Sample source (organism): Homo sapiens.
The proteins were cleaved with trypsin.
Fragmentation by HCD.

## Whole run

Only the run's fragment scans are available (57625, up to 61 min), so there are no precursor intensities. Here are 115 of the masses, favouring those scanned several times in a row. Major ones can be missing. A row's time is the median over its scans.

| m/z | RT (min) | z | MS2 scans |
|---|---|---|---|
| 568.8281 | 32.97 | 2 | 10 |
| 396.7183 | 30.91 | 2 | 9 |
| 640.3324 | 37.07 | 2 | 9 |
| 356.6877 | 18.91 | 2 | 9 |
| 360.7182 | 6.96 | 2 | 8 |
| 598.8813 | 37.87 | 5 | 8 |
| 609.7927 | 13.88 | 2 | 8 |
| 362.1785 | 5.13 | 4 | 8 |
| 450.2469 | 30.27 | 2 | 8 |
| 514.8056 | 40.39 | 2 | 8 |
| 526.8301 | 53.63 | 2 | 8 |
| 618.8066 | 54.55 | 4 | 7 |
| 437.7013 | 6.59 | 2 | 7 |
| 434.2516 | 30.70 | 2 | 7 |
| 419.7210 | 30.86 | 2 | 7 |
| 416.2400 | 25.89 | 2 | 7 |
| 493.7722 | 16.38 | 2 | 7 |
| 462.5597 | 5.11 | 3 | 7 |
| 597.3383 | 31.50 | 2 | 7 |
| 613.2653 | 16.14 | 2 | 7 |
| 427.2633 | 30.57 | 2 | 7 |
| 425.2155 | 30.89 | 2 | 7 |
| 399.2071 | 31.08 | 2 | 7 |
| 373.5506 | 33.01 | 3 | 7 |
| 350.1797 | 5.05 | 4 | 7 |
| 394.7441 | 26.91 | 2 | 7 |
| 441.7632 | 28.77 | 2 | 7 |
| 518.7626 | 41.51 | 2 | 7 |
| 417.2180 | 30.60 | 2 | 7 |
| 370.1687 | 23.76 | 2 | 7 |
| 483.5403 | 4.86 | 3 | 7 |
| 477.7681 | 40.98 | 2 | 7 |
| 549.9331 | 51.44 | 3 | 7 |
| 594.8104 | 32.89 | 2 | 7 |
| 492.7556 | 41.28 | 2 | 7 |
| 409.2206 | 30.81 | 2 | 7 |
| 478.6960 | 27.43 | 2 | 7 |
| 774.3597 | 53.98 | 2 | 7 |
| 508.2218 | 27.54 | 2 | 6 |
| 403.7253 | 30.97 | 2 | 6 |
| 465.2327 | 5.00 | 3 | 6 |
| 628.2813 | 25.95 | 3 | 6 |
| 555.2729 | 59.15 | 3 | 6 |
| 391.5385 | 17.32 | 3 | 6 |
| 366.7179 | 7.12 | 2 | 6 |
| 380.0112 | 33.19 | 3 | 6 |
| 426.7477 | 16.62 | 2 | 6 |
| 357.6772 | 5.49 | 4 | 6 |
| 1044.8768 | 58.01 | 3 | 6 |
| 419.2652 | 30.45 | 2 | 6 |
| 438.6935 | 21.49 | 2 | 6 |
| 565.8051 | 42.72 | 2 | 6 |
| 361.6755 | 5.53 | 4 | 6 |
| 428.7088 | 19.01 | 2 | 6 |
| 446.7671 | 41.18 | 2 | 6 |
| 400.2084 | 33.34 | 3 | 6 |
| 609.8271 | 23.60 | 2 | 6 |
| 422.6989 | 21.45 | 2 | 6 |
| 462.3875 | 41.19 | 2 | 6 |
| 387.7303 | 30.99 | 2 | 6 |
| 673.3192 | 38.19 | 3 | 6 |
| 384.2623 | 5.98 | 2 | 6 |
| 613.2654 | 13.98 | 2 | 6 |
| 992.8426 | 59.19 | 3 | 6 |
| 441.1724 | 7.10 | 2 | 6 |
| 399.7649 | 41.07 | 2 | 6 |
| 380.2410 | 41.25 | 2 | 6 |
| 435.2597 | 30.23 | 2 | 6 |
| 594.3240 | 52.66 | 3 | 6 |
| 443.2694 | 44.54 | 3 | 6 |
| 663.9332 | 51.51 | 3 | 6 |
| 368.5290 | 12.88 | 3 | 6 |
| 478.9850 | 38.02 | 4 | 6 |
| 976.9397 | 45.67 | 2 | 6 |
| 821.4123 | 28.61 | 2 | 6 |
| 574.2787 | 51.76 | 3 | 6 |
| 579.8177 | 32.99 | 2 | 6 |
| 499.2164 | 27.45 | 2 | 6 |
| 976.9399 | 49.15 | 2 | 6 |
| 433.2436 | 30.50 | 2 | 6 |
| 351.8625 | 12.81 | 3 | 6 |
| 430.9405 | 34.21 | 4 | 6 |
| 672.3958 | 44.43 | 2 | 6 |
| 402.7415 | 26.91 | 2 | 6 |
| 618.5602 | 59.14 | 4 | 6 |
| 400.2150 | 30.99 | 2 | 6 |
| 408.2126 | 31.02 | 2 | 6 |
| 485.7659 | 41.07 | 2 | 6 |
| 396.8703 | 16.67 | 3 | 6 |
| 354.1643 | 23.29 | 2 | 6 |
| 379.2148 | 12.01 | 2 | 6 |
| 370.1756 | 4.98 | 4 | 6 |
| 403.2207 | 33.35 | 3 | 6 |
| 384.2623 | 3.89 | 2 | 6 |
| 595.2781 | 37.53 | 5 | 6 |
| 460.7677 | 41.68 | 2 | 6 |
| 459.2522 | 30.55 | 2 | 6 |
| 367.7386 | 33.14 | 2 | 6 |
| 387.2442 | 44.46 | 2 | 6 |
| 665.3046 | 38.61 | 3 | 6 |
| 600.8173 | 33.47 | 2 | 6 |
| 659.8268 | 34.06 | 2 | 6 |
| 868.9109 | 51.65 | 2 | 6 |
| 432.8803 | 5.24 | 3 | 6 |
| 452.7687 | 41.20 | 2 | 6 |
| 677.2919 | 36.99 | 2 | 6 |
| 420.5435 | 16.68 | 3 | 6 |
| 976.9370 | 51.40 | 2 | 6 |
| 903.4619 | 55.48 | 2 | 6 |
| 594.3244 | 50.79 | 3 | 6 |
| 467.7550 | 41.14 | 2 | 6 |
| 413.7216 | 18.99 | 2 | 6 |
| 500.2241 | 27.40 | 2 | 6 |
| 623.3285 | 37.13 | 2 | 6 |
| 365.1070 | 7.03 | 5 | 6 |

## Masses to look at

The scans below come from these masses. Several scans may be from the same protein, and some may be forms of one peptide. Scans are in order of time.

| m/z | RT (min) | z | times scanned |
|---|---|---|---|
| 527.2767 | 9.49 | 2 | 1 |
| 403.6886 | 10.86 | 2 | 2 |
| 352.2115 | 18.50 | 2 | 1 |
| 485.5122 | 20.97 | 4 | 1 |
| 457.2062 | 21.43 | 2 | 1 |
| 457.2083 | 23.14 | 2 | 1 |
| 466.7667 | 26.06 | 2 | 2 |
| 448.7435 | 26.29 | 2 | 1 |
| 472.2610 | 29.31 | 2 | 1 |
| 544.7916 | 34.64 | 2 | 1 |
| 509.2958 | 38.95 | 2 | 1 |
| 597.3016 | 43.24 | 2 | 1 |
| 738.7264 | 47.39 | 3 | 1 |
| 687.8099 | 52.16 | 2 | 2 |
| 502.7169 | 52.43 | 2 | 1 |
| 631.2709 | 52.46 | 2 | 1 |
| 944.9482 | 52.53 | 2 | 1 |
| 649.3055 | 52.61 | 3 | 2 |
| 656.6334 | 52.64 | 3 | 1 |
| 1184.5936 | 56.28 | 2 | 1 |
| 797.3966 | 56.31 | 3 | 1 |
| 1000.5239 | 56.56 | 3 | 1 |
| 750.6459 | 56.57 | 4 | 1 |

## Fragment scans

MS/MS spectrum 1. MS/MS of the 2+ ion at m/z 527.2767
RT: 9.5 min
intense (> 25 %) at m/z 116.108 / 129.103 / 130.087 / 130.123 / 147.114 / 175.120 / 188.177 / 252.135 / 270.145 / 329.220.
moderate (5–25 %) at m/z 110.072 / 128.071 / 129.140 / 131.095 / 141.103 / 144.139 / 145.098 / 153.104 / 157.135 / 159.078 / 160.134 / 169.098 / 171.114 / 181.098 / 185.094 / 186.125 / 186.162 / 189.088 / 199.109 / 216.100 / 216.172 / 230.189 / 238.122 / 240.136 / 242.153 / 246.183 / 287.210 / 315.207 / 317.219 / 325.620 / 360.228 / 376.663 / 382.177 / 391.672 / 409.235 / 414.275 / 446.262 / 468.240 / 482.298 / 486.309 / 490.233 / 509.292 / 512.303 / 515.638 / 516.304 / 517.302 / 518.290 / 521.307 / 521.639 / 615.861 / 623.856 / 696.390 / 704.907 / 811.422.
Assignment: no reliable match

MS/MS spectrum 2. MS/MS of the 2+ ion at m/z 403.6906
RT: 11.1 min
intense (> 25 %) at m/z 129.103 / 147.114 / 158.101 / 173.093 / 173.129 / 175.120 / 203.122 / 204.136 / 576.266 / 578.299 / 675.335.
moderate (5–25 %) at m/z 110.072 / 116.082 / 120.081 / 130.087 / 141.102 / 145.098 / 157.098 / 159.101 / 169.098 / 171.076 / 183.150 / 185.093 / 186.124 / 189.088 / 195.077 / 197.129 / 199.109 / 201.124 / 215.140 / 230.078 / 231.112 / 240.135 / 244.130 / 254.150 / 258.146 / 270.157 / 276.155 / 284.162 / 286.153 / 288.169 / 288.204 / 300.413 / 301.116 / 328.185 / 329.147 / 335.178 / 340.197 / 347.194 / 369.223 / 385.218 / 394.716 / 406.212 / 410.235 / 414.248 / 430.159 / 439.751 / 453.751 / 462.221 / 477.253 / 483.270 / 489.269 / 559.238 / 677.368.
Assignment: MVNDAEK
Assignment confidence: 0.99
Source protein: Endoplasmic reticulum chaperone BiP (HSPA5, P11021)
Matched peaks: 147.114 is y1 +K, 276.155 is y2 +E, 347.194 is y3 +A, 462.221 is y4 +D, 576.266 is y5 +N, 675.335 is y6 +V, 231.112 is b2 +MV, 129.103 is y1-H2O, 130.087 is y1-NH3, 258.146 is y2-H2O, 559.238 is y5-NH3, 203.122 is a2, 301.116 is internal NDA, 329.147 is internal VND, 430.159 is internal NDAE

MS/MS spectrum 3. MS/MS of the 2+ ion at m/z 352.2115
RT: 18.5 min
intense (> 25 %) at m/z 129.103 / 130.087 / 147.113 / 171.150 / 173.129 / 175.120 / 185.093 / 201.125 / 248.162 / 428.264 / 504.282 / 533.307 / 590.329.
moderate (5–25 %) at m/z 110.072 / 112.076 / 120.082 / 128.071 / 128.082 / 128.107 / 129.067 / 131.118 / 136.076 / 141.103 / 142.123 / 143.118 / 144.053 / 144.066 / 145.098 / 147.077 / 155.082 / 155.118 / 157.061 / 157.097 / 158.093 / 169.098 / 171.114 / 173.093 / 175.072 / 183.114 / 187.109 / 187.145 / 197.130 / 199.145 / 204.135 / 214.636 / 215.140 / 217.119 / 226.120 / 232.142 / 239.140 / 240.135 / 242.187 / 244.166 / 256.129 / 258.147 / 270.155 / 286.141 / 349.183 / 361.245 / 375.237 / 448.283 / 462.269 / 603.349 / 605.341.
Assignment: LGGSLTR
Assignment confidence: 0.35
Next best: LGSLSAR (0.25); LGSSLAR (0.20)
Source protein: F-actin-capping protein subunit beta (CAPZB, P47756), if the peptide is right
Matched peaks under the best match: 175.120 is y1 +R, 533.307 is y5, 590.329 is y6 +G, 171.114 is b2 +LG, 158.093 is y1-NH3, 258.147 is y5-H2O 2+, 143.118 is a2

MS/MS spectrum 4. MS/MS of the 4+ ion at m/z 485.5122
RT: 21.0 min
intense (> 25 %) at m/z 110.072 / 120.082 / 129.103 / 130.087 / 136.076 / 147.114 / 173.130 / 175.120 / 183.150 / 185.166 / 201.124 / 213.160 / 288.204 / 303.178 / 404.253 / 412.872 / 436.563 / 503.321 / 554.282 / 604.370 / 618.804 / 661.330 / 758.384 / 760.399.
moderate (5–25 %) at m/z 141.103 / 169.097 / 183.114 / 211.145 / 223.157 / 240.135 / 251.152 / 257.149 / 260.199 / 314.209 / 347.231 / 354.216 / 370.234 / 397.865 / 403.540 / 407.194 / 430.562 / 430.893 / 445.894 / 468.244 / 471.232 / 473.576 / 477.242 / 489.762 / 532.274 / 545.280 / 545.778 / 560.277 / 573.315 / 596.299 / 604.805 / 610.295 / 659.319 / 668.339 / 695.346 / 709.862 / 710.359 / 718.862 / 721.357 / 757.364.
Assignment: HLRQEEK(+57.02)EEVTVGSLK
Assignment confidence: 0.50
Next best: HLRQE(+57.02)EKEEVTVGSLK (0.10); HLRQEE(+57.02)KEEVTVGSLK (0.10)
Source protein: Stimulator of interferon genes protein (STING1, Q86WV6), if the peptide is right
Matched peaks under the best match: 147.114 is y1 +K, 260.199 is y2 +L, 347.231 is y3 +S, 404.253 is y4 +G, 503.321 is y5 +V, 604.370 is y6 +T, 251.152 is b2 +HL, 489.762 is b7 2+, 554.282 is b8 2+ +E, 618.804 is b9 2+ +E, 412.872 is b9 3+, 668.339 is b10 2+ +V, 445.894 is b10 3+, 718.862 is b11 2+ +T, 129.103 is y1-H2O, 130.087 is y1-NH3, 758.384 is y13-NH3 2+, 545.280 is b8-H2O 2+, 610.295 is b9-NH3 2+, 709.862 is b11-H2O 2+, 223.157 is a2, 173.130 is internal VT-CO, 183.114 is internal VT-H2O, 201.124 is internal VT, 110.072 is imm(H), 545.778 is b8-H2O 2+ isotope, 710.359 is b11-H2O 2+ isotope

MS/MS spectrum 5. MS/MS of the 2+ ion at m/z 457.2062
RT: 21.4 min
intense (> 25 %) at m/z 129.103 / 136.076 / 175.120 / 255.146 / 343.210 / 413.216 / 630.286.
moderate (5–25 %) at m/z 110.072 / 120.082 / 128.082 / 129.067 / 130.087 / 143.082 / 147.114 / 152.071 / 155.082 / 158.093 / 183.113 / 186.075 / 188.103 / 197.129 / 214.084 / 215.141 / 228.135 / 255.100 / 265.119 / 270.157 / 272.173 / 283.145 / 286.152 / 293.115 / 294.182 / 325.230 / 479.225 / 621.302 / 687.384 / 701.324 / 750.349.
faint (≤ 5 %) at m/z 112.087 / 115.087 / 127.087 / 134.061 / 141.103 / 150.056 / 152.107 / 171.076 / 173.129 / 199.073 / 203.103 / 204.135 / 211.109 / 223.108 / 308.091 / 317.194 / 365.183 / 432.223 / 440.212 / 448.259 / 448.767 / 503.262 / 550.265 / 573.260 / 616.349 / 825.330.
Assignment: YEAANW(+31.99)K
Assignment confidence: 0.75
Source protein: Proteasome subunit alpha type-6 (PSMA6, P60900), if the peptide is right
Matched peaks: 147.114 is y1 +K, 365.183 is y2 +W(+31.99), 479.225 is y3 +N, 550.265 is y4 +A, 621.302 is y5 +A, 750.349 is y6 +E, 293.115 is b2 +YE, 129.103 is y1-H2O, 130.087 is y1-NH3, 265.119 is a2, 136.076 is imm(Y)

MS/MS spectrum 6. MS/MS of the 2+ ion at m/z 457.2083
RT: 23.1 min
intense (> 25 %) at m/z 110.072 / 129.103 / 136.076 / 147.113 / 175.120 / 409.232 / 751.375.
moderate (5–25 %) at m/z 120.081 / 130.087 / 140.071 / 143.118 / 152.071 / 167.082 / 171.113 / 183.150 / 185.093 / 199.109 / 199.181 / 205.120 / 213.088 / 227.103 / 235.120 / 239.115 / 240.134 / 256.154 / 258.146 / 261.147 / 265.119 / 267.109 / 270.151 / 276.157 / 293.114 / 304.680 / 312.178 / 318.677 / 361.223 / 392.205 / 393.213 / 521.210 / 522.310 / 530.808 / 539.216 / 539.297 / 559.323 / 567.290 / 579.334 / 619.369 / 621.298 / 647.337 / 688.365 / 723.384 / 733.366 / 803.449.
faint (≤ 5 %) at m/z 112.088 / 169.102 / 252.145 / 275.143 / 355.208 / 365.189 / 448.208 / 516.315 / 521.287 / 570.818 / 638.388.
Assignment: none found

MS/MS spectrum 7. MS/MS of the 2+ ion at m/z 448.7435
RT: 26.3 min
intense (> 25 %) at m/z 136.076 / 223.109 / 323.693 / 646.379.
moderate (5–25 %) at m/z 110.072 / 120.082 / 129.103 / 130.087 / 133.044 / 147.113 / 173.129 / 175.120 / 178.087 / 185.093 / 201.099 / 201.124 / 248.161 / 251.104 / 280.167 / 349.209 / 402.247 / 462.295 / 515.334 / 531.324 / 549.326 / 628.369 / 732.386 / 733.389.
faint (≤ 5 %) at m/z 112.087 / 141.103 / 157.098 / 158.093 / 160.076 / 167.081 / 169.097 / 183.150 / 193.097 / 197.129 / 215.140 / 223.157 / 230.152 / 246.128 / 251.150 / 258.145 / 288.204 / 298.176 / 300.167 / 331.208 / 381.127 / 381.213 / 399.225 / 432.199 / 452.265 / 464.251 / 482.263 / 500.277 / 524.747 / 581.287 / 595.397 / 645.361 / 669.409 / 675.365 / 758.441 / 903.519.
Assignment: SYPSLTTK
Assignment confidence: 0.95
Source protein: 116 kDa U5 small nuclear ribonucleoprotein component (EFTUD2, Q15029)
Matched peaks: 147.113 is y1 +K, 248.161 is y2 +T, 349.209 is y3 +T, 462.295 is y4 +L, 549.326 is y5 +S, 646.379 is y6 +P, 323.693 is y6 2+, 251.104 is b2 +SY, 129.103 is y1-H2O, 130.087 is y1-NH3, 230.152 is y2-H2O, 628.369 is y6-H2O, 223.109 is a2, 157.098 is internal PS-CO, 167.081 is internal PS-H2O, 173.129 is internal SL-CO, 185.093 is internal PS, 197.129 is internal LT-H2O, 201.124 is internal SL, 215.140 is internal LT, 280.167 is internal PSL-H2O, 298.176 is internal PSL, 399.225 is internal PSLT, 500.277 is internal PSLTT, 136.076 is imm(Y)

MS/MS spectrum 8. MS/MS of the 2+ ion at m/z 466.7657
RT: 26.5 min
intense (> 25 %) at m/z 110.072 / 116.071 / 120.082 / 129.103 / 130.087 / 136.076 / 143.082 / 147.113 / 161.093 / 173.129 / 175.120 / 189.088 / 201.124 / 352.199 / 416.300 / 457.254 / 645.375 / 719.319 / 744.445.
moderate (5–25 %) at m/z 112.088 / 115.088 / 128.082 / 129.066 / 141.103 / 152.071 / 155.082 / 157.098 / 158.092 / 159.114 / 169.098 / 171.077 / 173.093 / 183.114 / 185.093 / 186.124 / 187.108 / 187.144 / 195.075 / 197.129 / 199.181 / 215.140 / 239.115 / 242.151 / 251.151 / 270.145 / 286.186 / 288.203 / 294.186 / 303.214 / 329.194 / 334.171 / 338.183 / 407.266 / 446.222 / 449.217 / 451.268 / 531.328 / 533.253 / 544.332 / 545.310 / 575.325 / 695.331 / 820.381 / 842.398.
Assignment: STVTHLFK
Assignment confidence: 0.99
Source protein: Proteasome subunit alpha type-6 (PSMA6, P60900)
Matched peaks: 147.113 is y1 +K, 294.186 is y2 +F, 407.266 is y3 +L, 544.332 is y4 +H, 645.375 is y5 +T, 744.445 is y6 +V, 189.088 is b2 +ST, 129.103 is y1-H2O, 130.087 is y1-NH3, 171.077 is b2-H2O, 270.145 is b3-H2O, 161.093 is a2, 338.183 is internal VTH, 352.199 is internal THL, 451.268 is internal VTHL, 110.072 is imm(H), 120.082 is imm(F)

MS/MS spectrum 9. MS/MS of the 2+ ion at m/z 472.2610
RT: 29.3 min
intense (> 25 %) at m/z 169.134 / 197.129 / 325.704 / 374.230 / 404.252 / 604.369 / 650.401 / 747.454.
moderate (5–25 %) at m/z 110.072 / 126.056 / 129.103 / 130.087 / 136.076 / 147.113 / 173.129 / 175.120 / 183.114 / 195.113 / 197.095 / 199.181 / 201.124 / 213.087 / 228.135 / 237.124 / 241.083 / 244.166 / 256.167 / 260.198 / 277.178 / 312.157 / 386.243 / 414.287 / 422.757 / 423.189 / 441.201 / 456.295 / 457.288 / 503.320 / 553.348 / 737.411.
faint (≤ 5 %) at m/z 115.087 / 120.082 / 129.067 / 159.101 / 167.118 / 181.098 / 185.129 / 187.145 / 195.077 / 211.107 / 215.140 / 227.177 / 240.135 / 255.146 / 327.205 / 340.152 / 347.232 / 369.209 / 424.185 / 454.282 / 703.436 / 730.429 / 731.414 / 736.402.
Assignment: EE(-18.01)VTVGSLK
Assignment confidence: 0.45
Next best: E(-18.01)EVTVGSLK (0.45)
Source protein: Stimulator of interferon genes protein (STING1, Q86WV6)
Matched peaks under the best match: 147.113 is y1 +K, 260.198 is y2 +L, 347.232 is y3 +S, 404.252 is y4 +G, 503.320 is y5 +V, 604.369 is y6 +T, 703.436 is y7 +V, 241.083 is b2 +EE(-18.01), 340.152 is b3 +V, 441.201 is b4 +T, 129.103 is y1-H2O, 130.087 is y1-NH3, 386.243 is y4-H2O, 423.189 is b4-H2O, 213.087 is a2, 312.157 is a3

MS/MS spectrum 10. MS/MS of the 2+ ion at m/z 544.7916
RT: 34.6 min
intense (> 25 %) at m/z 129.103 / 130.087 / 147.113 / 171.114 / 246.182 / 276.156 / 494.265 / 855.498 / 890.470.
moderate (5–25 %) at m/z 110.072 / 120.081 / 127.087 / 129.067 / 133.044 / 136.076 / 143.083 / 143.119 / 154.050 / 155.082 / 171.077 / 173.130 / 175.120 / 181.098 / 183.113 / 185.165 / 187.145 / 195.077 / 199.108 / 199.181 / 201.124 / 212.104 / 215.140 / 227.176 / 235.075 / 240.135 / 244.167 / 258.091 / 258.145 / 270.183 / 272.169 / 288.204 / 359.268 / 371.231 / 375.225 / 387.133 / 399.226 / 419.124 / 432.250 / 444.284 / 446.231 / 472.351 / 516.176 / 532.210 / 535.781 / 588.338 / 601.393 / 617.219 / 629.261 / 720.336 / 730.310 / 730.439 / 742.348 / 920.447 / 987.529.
Assignment: TPC(+57.02)EEILVK
Assignment confidence: 0.99
Source protein: Filamin-A (FLNA, P21333)
Matched peaks: 147.113 is y1 +K, 246.182 is y2 +V, 359.268 is y3 +L, 472.351 is y4 +I, 601.393 is y5 +E, 730.439 is y6 +E, 890.470 is y7 +C(+57.02), 987.529 is y8 +P, 494.265 is y8 2+, 199.108 is b2 +TP, 730.310 is b6, 129.103 is y1-H2O, 130.087 is y1-NH3, 181.098 is b2-H2O, 171.114 is a2, 535.781 is parent-H2O 2+, 387.133 is internal PC(+57.02)E, 419.124 is internal C(+57.02)EE, 516.176 is internal PC(+57.02)EE, 532.210 is internal C(+57.02)EEI, 629.261 is internal PC(+57.02)EEI, 742.348 is internal PC(+57.02)EEIL, 133.044 is imm(C(cam))

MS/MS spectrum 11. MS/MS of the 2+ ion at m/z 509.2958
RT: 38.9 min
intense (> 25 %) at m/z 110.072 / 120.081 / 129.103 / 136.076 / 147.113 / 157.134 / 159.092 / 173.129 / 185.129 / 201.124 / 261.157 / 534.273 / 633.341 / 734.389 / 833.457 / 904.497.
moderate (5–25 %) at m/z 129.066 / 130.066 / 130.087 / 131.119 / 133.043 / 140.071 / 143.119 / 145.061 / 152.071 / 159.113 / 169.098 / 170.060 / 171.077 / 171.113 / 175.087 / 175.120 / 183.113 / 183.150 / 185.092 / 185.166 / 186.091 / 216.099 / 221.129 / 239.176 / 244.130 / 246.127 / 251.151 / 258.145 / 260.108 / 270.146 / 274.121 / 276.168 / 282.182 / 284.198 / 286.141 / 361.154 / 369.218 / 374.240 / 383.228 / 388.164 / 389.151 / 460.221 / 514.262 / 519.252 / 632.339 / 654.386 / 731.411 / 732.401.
Assignment: LAVTVC(+57.02)INK
Assignment confidence: 0.99
Source protein: 116 kDa U5 small nuclear ribonucleoprotein component (EFTUD2, Q15029)
Matched peaks: 147.113 is y1 +K, 261.157 is y2 +N, 374.240 is y3 +I, 534.273 is y4 +C(+57.02), 633.341 is y5 +V, 734.389 is y6 +T, 833.457 is y7 +V, 904.497 is y8 +A, 185.129 is b2 +LA, 284.198 is b3 +V, 129.103 is y1-H2O, 130.087 is y1-NH3, 244.130 is y2-NH3, 157.134 is a2, 143.119 is internal AV-CO, 171.113 is internal AV, 173.129 is internal VT-CO, 183.113 is internal VT-H2O, 201.124 is internal VT, 246.127 is internal C(+57.02)I-CO, 260.108 is internal VC(+57.02), 274.121 is internal C(+57.02)I, 361.154 is internal TVC(+57.02), 388.164 is internal C(+57.02)IN, 460.221 is internal VTVC(+57.02), 133.043 is imm(C(cam))

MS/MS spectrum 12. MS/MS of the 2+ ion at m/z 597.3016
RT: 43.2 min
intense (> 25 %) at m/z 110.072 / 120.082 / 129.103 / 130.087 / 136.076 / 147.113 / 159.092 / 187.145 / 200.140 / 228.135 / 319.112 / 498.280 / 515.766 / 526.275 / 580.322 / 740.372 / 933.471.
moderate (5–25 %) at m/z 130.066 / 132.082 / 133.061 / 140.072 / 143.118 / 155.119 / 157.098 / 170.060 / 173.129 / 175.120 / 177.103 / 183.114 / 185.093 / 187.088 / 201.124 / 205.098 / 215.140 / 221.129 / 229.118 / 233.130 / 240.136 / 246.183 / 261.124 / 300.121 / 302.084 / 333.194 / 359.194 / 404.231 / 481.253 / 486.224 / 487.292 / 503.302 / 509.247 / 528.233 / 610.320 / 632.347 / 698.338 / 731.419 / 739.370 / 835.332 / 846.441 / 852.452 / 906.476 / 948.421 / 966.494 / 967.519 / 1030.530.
Assignment: YPSDVEVAWK
Assignment confidence: 0.99
Matched peaks: 147.113 is y1 +K, 333.194 is y2 +W, 404.231 is y3 +A, 503.302 is y4 +V, 632.347 is y5 +E, 731.419 is y6 +V, 846.441 is y7 +D, 933.471 is y8 +S, 1030.530 is y9 +P, 515.766 is y9 2+, 261.124 is b2 +YP, 129.103 is y1-H2O, 130.087 is y1-NH3, 233.130 is a2, 300.121 is internal PSD, 528.233 is internal PSDVE, 136.076 is imm(Y), 159.092 is imm(W)

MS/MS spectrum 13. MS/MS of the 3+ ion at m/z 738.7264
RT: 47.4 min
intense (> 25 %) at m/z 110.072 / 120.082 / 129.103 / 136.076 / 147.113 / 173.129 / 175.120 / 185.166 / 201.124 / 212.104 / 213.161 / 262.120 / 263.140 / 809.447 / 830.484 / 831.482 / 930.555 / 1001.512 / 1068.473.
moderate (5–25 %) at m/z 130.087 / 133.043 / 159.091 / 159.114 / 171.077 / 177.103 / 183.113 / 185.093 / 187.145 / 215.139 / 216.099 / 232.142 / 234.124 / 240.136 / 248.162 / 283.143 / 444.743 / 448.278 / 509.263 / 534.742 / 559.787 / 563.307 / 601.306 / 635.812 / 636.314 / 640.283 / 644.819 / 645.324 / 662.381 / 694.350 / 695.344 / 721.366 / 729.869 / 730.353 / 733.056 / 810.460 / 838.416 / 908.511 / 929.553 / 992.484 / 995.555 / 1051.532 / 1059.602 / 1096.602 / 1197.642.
Assignment: not identified

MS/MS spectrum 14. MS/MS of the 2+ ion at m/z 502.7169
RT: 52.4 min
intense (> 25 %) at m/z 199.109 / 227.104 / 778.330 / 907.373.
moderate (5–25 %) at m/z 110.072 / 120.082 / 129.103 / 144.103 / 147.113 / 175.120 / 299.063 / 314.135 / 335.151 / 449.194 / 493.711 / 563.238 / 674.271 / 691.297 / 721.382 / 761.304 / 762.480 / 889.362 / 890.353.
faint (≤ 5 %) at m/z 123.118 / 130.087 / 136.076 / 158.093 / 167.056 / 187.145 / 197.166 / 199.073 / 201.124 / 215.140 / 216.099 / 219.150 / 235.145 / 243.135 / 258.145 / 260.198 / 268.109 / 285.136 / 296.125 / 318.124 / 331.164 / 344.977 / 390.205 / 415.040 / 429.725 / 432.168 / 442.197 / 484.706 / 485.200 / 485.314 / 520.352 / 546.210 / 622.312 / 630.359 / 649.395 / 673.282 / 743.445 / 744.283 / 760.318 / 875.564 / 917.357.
Assignment: PESQNNC(+57.02)R
Assignment confidence: 0.99
Source protein: Stimulator of interferon genes protein (STING1, Q86WV6)
Matched peaks: 175.120 is y1 +R, 335.151 is y2 +C(+57.02), 449.194 is y3 +N, 563.238 is y4 +N, 691.297 is y5 +Q, 778.330 is y6 +S, 907.373 is y7 +E, 227.104 is b2 +PE, 314.135 is b3 +S, 442.197 is b4 +Q, 158.093 is y1-NH3, 318.124 is y2-NH3, 432.168 is y3-NH3, 546.210 is y4-NH3, 674.271 is y5-NH3, 760.318 is y6-H2O, 761.304 is y6-NH3, 889.362 is y7-H2O, 890.353 is y7-NH3, 296.125 is b3-H2O, 199.109 is a2, 493.711 is parent-H2O 2+, 216.099 is internal SQ

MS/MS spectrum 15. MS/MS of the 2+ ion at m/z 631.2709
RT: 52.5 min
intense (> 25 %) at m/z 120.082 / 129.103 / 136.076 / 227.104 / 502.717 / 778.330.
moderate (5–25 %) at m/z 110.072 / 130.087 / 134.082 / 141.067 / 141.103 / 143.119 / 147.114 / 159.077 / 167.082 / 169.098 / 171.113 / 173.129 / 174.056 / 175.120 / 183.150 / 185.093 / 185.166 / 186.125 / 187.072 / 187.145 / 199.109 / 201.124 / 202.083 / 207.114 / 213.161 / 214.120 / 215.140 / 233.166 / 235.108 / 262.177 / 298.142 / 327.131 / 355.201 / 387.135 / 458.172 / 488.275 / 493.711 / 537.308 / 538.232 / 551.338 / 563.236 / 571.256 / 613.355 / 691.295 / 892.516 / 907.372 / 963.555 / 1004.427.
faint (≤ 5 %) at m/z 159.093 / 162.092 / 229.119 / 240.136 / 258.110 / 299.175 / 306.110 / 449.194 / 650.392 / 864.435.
Relative to scan 14, this peptide measures about 257.11 Da heavier. Recurring here: that scan's y1, y3, y4, y5, y6 and y7.
Assignment: ADAPESQNNC(+57.02)R
Assignment confidence: 0.99
Source protein: Stimulator of interferon genes protein (STING1, Q86WV6)
Matched peaks: 175.120 is y1 +R, 449.194 is y3 +NC(+57.02), 563.236 is y4 +N, 691.295 is y5 +Q, 778.330 is y6 +S, 907.372 is y7 +E, 1004.427 is y8 +P, 502.717 is y8 2+, 538.232 is y9 2+ +A, 187.072 is b2 +AD, 258.110 is b3 +A, 493.711 is y8-H2O 2+, 159.077 is a2, 298.142 is internal APE

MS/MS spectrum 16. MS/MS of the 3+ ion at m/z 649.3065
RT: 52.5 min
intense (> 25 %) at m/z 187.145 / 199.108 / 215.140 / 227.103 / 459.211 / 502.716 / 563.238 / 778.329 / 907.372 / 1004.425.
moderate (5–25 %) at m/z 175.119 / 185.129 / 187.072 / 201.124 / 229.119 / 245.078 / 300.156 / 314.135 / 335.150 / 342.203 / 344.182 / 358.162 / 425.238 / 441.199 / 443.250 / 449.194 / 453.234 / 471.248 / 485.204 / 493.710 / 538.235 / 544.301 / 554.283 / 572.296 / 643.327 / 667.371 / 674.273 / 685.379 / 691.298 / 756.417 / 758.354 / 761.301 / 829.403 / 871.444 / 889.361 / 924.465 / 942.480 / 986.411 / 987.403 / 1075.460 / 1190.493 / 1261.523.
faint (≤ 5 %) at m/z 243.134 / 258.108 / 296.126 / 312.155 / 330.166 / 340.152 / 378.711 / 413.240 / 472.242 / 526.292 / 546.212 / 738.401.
Compared with scan 15, the neutral mass is about 684.37 Da heavier. Shared peaks include that scan's y3, y4, y5, y6, y7, y8, y8 2+ and y9 2+. Moved by the same mass: scan 15's b2 to 871.444 (b8 here), b3 to 942.480 (b9 here).
Assignment: TLEDILADAPESQNNC(+57.02)R
Assignment confidence: 0.99
Source protein: Stimulator of interferon genes protein (STING1, Q86WV6)
Matched peaks: 175.119 is y1 +R, 335.150 is y2 +C(+57.02), 449.194 is y3 +N, 563.238 is y4 +N, 691.298 is y5 +Q, 778.329 is y6 +S, 907.372 is y7 +E, 1004.425 is y8 +P, 502.716 is y8 2+, 1075.460 is y9 +A, 538.235 is y9 2+, 1190.493 is y10 +D, 1261.523 is y11 +A, 215.140 is b2 +TL, 344.182 is b3 +E, 459.211 is b4 +D, 572.296 is b5 +I, 685.379 is b6 +L, 756.417 is b7 +A, 871.444 is b8 +D, 942.480 is b9 +A, 546.212 is y4-NH3, 674.273 is y5-NH3, 761.301 is y6-NH3, 889.361 is y7-H2O, 986.411 is y8-H2O, 987.403 is y8-NH3, 493.710 is y8-H2O 2+, 441.199 is b4-H2O, 554.283 is b5-H2O, 667.371 is b6-H2O, 738.401 is b7-H2O, 924.465 is b9-H2O, 187.145 is a2, 544.301 is a5, 185.129 is internal LA, 187.072 is internal AD, 199.108 is internal PE-CO, 201.124 is internal DI-CO, 227.103 is internal PE, 229.119 is internal DI, 243.134 is internal LE, 245.078 is internal ED, 258.108 is internal ADA, 296.126 is internal PES-H2O, 300.156 is internal LAD, 314.135 is internal PES, 340.152 is internal LED-H2O, 342.203 is internal DIL, 358.162 is internal LED, 413.240 is internal DILA, 471.248 is internal LEDI

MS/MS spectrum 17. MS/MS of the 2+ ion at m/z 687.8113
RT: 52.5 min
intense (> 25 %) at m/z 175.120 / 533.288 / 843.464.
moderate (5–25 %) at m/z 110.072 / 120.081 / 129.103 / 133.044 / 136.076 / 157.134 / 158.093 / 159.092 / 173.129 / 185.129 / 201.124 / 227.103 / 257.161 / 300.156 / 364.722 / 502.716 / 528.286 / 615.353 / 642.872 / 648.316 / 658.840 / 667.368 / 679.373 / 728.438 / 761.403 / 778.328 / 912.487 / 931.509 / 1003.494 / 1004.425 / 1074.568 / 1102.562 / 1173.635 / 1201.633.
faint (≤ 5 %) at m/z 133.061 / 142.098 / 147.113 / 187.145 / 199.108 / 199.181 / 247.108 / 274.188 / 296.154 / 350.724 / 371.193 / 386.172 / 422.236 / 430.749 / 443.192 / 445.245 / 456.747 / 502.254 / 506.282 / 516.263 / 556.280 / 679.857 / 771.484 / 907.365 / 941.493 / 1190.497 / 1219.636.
Relative to scan 15, the neutral mass is about 113.08 Da heavier. The peaks in common include that scan's y1, y6, y7, y8 and y8 2+. Shifted by that mass: that scan's b2 to 300.156 (b3 here), b3 to 371.193 (b4 here).
Assignment: LADAPESQNNC(+57.02)R
Assignment confidence: 0.99
Source protein: Stimulator of interferon genes protein (STING1, Q86WV6)
Matched peaks: 175.120 is y1 +R, 778.328 is y6, 907.365 is y7 +E, 1004.425 is y8 +P, 502.716 is y8 2+, 1190.497 is y10 +DA, 185.129 is b2 +LA, 300.156 is b3 +D, 371.193 is b4 +A, 158.093 is y1-NH3, 157.134 is a2, 133.044 is imm(C(cam))

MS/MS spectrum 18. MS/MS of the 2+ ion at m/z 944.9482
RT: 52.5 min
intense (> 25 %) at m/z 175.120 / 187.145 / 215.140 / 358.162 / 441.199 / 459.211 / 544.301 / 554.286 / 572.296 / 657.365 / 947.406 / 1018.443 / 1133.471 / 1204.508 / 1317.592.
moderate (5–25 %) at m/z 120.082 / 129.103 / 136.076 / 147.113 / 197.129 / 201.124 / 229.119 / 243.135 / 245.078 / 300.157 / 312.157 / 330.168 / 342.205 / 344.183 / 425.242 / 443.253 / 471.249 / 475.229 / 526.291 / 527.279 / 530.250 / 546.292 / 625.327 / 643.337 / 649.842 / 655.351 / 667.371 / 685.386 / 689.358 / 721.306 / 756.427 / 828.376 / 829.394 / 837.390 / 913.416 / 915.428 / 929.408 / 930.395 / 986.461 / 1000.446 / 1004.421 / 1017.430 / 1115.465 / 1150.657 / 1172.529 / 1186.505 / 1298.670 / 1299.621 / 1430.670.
Relative to scan 16, the neutral mass is about 57.02 Da lighter. The peaks in common include that scan's b2, b3, b4, b5, b6 and y1. Shifted by that mass: that scan's y6 to 721.306, y8 to 947.406, y9 to 1018.443, y10 to 1133.471, y11 to 1204.508.
Assignment: TLEDILADAPESQNNCR
Assignment confidence: 0.99
Source protein: Stimulator of interferon genes protein (STING1, Q86WV6)
Matched peaks: 175.120 is y1 +R, 721.306 is y6, 947.406 is y8 +PE, 1018.443 is y9 +A, 1133.471 is y10 +D, 1204.508 is y11 +A, 1317.592 is y12 +L, 1430.670 is y13 +I, 215.140 is b2 +TL, 344.183 is b3 +E, 459.211 is b4 +D, 572.296 is b5 +I, 685.386 is b6 +L, 1115.465 is y10-H2O, 1186.505 is y11-H2O, 197.129 is b2-H2O, 441.199 is b4-H2O, 554.286 is b5-H2O, 667.371 is b6-H2O, 187.145 is a2, 544.301 is a5, 201.124 is internal DI-CO, 229.119 is internal DI, 243.135 is internal LE, 245.078 is internal ED, 300.157 is internal LAD, 342.205 is internal DIL, 358.162 is internal LED, 471.249 is internal LEDI

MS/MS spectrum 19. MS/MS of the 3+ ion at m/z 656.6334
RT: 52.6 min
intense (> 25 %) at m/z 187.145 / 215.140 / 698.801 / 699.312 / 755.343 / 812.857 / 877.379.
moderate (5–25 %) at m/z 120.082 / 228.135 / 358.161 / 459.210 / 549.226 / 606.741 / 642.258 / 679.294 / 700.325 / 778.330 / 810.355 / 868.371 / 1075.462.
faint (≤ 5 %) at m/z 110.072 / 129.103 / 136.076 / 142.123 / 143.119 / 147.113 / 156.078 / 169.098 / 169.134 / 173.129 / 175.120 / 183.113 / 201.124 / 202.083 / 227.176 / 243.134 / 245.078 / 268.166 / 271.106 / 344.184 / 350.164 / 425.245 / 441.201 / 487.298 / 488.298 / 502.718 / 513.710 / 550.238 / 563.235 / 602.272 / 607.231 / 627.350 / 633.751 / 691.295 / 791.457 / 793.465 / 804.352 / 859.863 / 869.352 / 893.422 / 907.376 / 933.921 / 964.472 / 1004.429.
Relative to scan 16, the neutral mass is about 21.98 Da heavier. The peaks in common include that scan's y1, y4, y5, y6, y7, y8, y8 2+ and y9. Moved by the same mass: scan 16's b8 to 893.422, b9 to 964.472.
Assignment: TLEDILADAPESQNNC(+57.02)R, carrying a sodium ion in place of a proton (+21.982 Da) at an undetermined site
Assignment confidence: 0.90
Source protein: Stimulator of interferon genes protein (STING1, Q86WV6)
Matched peaks: 175.120 is y1 +R, 563.235 is y4 +NNC(+57.02), 691.295 is y5 +Q, 778.330 is y6 +S, 907.376 is y7 +E, 1004.429 is y8 +P, 502.718 is y8 2+, 1075.462 is y9 +A, 606.741 is y10 2+ +D(+21.98), 642.258 is y11 2+ +A, 698.801 is y12 2+ +L, 755.343 is y13 2+ +I, 812.857 is y14 2+ +D, 877.379 is y15 2+ +E, 933.921 is y16 2+ +L, 215.140 is b2 +TL, 344.184 is b3 +E, 459.210 is b4 +D, 893.422 is b8, 964.472 is b9 +A, 633.751 is y11-NH3 2+, 868.371 is y15-H2O 2+, 441.201 is b4-H2O, 187.145 is a2, 169.098 is internal AP, 227.176 is internal IL, 243.134 is internal LE, 245.078 is internal ED, 358.161 is internal LED

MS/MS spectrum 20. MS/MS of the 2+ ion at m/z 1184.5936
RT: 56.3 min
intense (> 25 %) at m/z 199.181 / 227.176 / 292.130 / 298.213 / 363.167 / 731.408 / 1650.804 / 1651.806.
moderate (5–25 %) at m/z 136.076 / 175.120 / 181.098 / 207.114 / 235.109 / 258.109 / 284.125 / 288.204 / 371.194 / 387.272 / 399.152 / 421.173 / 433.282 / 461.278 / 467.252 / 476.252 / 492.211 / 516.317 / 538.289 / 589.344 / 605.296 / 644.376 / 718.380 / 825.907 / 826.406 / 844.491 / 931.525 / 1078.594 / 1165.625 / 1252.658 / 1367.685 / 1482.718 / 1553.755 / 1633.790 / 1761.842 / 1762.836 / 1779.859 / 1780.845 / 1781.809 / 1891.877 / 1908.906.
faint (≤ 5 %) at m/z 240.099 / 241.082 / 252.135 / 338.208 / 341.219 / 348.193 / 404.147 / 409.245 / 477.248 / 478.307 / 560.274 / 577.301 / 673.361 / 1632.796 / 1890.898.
Assignment: LIAYQEPADDSSFSLSQEVLR
Assignment confidence: 0.99
Source protein: Stimulator of interferon genes protein (STING1, Q86WV6)
Matched peaks: 175.120 is y1 +R, 288.204 is y2 +L, 387.272 is y3 +V, 516.317 is y4 +E, 644.376 is y5 +Q, 731.408 is y6 +S, 844.491 is y7 +L, 931.525 is y8 +S, 1078.594 is y9 +F, 1165.625 is y10 +S, 1252.658 is y11 +S, 1367.685 is y12 +D, 1482.718 is y13 +D, 1553.755 is y14 +A, 1650.804 is y15 +P, 825.907 is y15 2+, 1779.859 is y16 +E, 227.176 is b2 +LI, 298.213 is b3 +A, 461.278 is b4 +Y, 718.380 is b6 +QE, 1632.796 is y15-H2O, 1633.790 is y15-NH3, 1761.842 is y16-H2O, 199.181 is a2, 433.282 is a4, 207.114 is internal AY-CO, 235.109 is internal AY, 240.099 is internal QE-H2O, 258.109 is internal QE, 284.125 is internal PAD, 292.130 is internal YQ, 348.193 is internal IAY, 363.167 is internal AYQ, 399.152 is internal PADD, 421.173 is internal YQE, 476.252 is internal IAYQ, 492.211 is internal AYQE, 136.076 is imm(Y), 826.406 is y15 2+ isotope, 1651.806 is y15 isotope, 1762.836 is y16-H2O isotope

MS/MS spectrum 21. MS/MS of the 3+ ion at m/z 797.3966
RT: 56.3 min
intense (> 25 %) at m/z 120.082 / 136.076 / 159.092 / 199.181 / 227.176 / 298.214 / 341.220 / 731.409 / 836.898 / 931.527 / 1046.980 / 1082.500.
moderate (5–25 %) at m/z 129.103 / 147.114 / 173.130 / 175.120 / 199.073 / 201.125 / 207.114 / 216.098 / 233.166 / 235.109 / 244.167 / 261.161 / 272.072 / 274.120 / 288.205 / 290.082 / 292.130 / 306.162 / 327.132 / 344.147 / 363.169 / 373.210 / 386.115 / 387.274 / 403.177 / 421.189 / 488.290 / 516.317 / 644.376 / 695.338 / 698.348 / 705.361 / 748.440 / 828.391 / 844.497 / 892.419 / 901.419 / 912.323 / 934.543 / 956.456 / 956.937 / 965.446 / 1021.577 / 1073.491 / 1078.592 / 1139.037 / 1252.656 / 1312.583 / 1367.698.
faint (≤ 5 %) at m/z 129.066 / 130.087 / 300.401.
Against scan 20, this peptide measures about 22.00 Da heavier. Recurring here: that scan's y4, y5, y6, y7, y8, y9, y11 and y12. Moved by the same mass, divided by the ion's charge: that scan's y15 2+ to 836.898.
Assignment: LIAYQEPADDSSFSLSQEVLR with a sodium ion in place of a proton (+21.982 Da) (unlocalised)
Assignment confidence: 0.90
Source protein: Stimulator of interferon genes protein (STING1, Q86WV6)
Matched peaks: 175.120 is y1 +R, 288.205 is y2 +L, 387.274 is y3 +V, 516.317 is y4 +E, 644.376 is y5 +Q, 731.409 is y6 +S, 844.497 is y7 +L, 931.527 is y8 +S, 1078.592 is y9 +F, 1252.656 is y11 +SS, 1367.698 is y12 +D, 836.898 is y15 2+ +PAD(+21.98), 901.419 is y16 2+ +E, 965.446 is y17 2+ +Q, 1046.980 is y18 2+ +Y, 1082.500 is y19 2+ +A, 1139.037 is y20 2+ +I, 227.176 is b2 +LI, 298.214 is b3 +A, 1312.583 is b12, 828.391 is y15-NH3 2+, 892.419 is y16-H2O 2+, 956.937 is y17-NH3 2+, 1073.491 is y19-H2O 2+, 199.181 is a2, 173.130 is internal SL-CO, 201.125 is internal SL, 207.114 is internal AY-CO, 216.098 is internal SQ, 235.109 is internal AY, 292.130 is internal YQ, 363.169 is internal AYQ, 120.082 is imm(F), 136.076 is imm(Y)

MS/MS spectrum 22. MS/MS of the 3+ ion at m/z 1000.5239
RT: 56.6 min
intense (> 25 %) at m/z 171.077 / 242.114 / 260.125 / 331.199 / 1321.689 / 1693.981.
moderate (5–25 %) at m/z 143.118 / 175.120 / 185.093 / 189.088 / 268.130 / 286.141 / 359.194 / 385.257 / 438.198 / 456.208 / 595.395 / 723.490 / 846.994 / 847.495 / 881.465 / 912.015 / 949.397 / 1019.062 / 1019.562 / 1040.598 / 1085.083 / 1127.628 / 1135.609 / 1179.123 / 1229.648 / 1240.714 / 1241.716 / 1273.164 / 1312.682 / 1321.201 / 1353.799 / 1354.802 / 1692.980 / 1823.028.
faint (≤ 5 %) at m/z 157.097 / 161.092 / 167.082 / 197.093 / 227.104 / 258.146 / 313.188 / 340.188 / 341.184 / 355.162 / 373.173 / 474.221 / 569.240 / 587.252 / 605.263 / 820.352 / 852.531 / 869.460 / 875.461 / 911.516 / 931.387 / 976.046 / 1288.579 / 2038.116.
Assignment: TSAVPSTSTMSQEPELLISGMEKPLPLR
Assignment confidence: 0.99
Source protein: Stimulator of interferon genes protein (STING1, Q86WV6)
Matched peaks: 175.120 is y1 +R, 385.257 is y3 +PL, 595.395 is y5 +PL, 723.490 is y6 +K, 852.531 is y7 +E, 1040.598 is y9 +GM, 1127.628 is y10 +S, 1240.714 is y11 +I, 1353.799 is y12 +L, 1692.980 is y15 +PEL, 846.994 is y15 2+, 911.516 is y16 2+ +E, 1019.062 is y18 2+ +SQ, 189.088 is b2 +TS, 260.125 is b3 +A, 359.194 is b4 +V, 1312.682 is y24-NH3 2+, 171.077 is b2-H2O, 242.114 is b3-H2O, 341.184 is b4-H2O, 161.092 is a2, 331.199 is a4, 157.097 is internal PS-CO, 167.082 is internal PS-H2O, 185.093 is internal PS, 227.104 is internal EP, 258.146 is internal EK, 268.130 is internal PST-H2O, 286.141 is internal PST, 340.188 is internal PEL, 355.162 is internal QEP, 373.173 is internal PSTS, 474.221 is internal PSTST, 605.263 is internal PSTSTM, 847.495 is y15 2+ isotope, 912.015 is y16 2+ isotope, 1241.716 is y11 isotope, 1354.802 is y12 isotope, 1693.981 is y15 isotope

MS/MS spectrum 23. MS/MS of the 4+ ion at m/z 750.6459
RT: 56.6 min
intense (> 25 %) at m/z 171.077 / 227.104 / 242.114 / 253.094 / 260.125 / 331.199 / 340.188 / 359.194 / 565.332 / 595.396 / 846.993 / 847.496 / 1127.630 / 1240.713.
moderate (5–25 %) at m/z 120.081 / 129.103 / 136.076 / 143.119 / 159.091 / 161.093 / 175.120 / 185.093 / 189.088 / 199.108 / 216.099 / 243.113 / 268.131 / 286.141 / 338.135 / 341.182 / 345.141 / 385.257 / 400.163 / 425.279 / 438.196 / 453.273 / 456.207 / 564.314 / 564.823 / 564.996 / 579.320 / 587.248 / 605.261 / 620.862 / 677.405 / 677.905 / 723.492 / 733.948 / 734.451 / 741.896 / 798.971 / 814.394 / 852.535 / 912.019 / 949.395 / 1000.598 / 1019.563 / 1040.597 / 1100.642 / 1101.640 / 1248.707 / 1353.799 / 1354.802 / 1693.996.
Same neutral mass as scan 22, in a different charge state and at about the same time. Shared peaks include scan 22's y5, y6, y7, y9, y10, y11, y12 and y15 2+.
Assignment: TSAVPSTSTMSQEPELLISGMEKPLPLR
Assignment confidence: 0.99
Source protein: Stimulator of interferon genes protein (STING1, Q86WV6)
Matched peaks: 175.120 is y1 +R, 385.257 is y3 +PL, 595.396 is y5 +PL, 723.492 is y6 +K, 852.535 is y7 +E, 1040.597 is y9 +GM, 1127.630 is y10 +S, 564.314 is y10 2+, 1240.713 is y11 +I, 620.862 is y11 2+, 1353.799 is y12 +L, 677.405 is y12 2+, 733.948 is y13 2+ +L, 846.993 is y15 2+ +PE, 564.996 is y15 3+, 189.088 is b2 +TS, 260.125 is b3 +A, 359.194 is b4 +V, 171.077 is b2-H2O, 242.114 is b3-H2O, 341.182 is b4-H2O, 814.394 is b9-H2O, 161.093 is a2, 331.199 is a4, 185.093 is internal PS, 199.108 is internal EP-CO, 216.099 is internal SQ, 227.104 is internal EP, 268.131 is internal PST-H2O, 286.141 is internal PST, 340.188 is internal PEL, 345.141 is internal SQE, 453.273 is internal PELL, 605.261 is internal PSTSTM, 677.905 is y12 2+ isotope, 734.451 is y13 2+ isotope, 847.496 is y15 2+ isotope, 1354.802 is y12 isotope

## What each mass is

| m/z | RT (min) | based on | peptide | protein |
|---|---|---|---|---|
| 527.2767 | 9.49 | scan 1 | unknown | - |
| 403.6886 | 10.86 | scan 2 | MVNDAEK | HSPA5 |
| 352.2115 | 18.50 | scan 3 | LGGSLTR (only a guess) | CAPZB, if the peptide is right |
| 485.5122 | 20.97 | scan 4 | HLRQEEK(+57.02)EEVTVGSLK (only a guess) | STING1, if the peptide is right |
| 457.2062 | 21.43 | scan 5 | YEAANW(+31.99)K (uncertain) | PSMA6, if the peptide is right |
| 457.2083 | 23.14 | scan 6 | unknown | - |
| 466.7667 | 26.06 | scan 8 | STVTHLFK | PSMA6 |
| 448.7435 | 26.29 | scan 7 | SYPSLTTK | EFTUD2 |
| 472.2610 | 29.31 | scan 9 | EE(-18.01)VTVGSLK (site uncertain) | STING1 |
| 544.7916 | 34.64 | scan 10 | TPC(+57.02)EEILVK | FLNA |
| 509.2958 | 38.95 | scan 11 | LAVTVC(+57.02)INK | EFTUD2 |
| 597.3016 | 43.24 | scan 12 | YPSDVEVAWK | - |
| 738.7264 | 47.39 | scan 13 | unknown | - |
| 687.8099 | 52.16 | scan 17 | LADAPESQNNC(+57.02)R | STING1 |
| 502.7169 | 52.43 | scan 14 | PESQNNC(+57.02)R | STING1 |
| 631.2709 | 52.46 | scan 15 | ADAPESQNNC(+57.02)R | STING1 |
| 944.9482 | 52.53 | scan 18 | TLEDILADAPESQNNCR | STING1 |
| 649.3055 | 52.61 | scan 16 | TLEDILADAPESQNNC(+57.02)R | STING1 |
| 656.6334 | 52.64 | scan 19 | TLEDILADAPESQNNC(+57.02)R with a sodium ion in place of a proton (+21.982 Da); the site is not settled | STING1 |
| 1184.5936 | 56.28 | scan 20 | LIAYQEPADDSSFSLSQEVLR | STING1 |
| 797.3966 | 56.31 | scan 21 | LIAYQEPADDSSFSLSQEVLR + a sodium ion in place of a proton (+21.982 Da) (site open) | STING1 |
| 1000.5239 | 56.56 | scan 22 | TSAVPSTSTMSQEPELLISGMEKPLPLR | STING1 |
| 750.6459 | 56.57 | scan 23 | TSAVPSTSTMSQEPELLISGMEKPLPLR | STING1 |

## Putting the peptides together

- Scans 7 and 11: 2 peptides of 116 kDa U5 small nuclear ribonucleoprotein component (EFTUD2, Q15029). These scans cover residues 251-259 and 613-620 of its 972 residues.
- Scans 9, 14, 15, 16, 17, 18, 19, 20, 21, 22 and 23: 7 peptides of Stimulator of interferon genes protein (STING1, Q86WV6). These scans cover residues 294-331 and 339-375 of its 379 residues. Scan 4 may belong here too.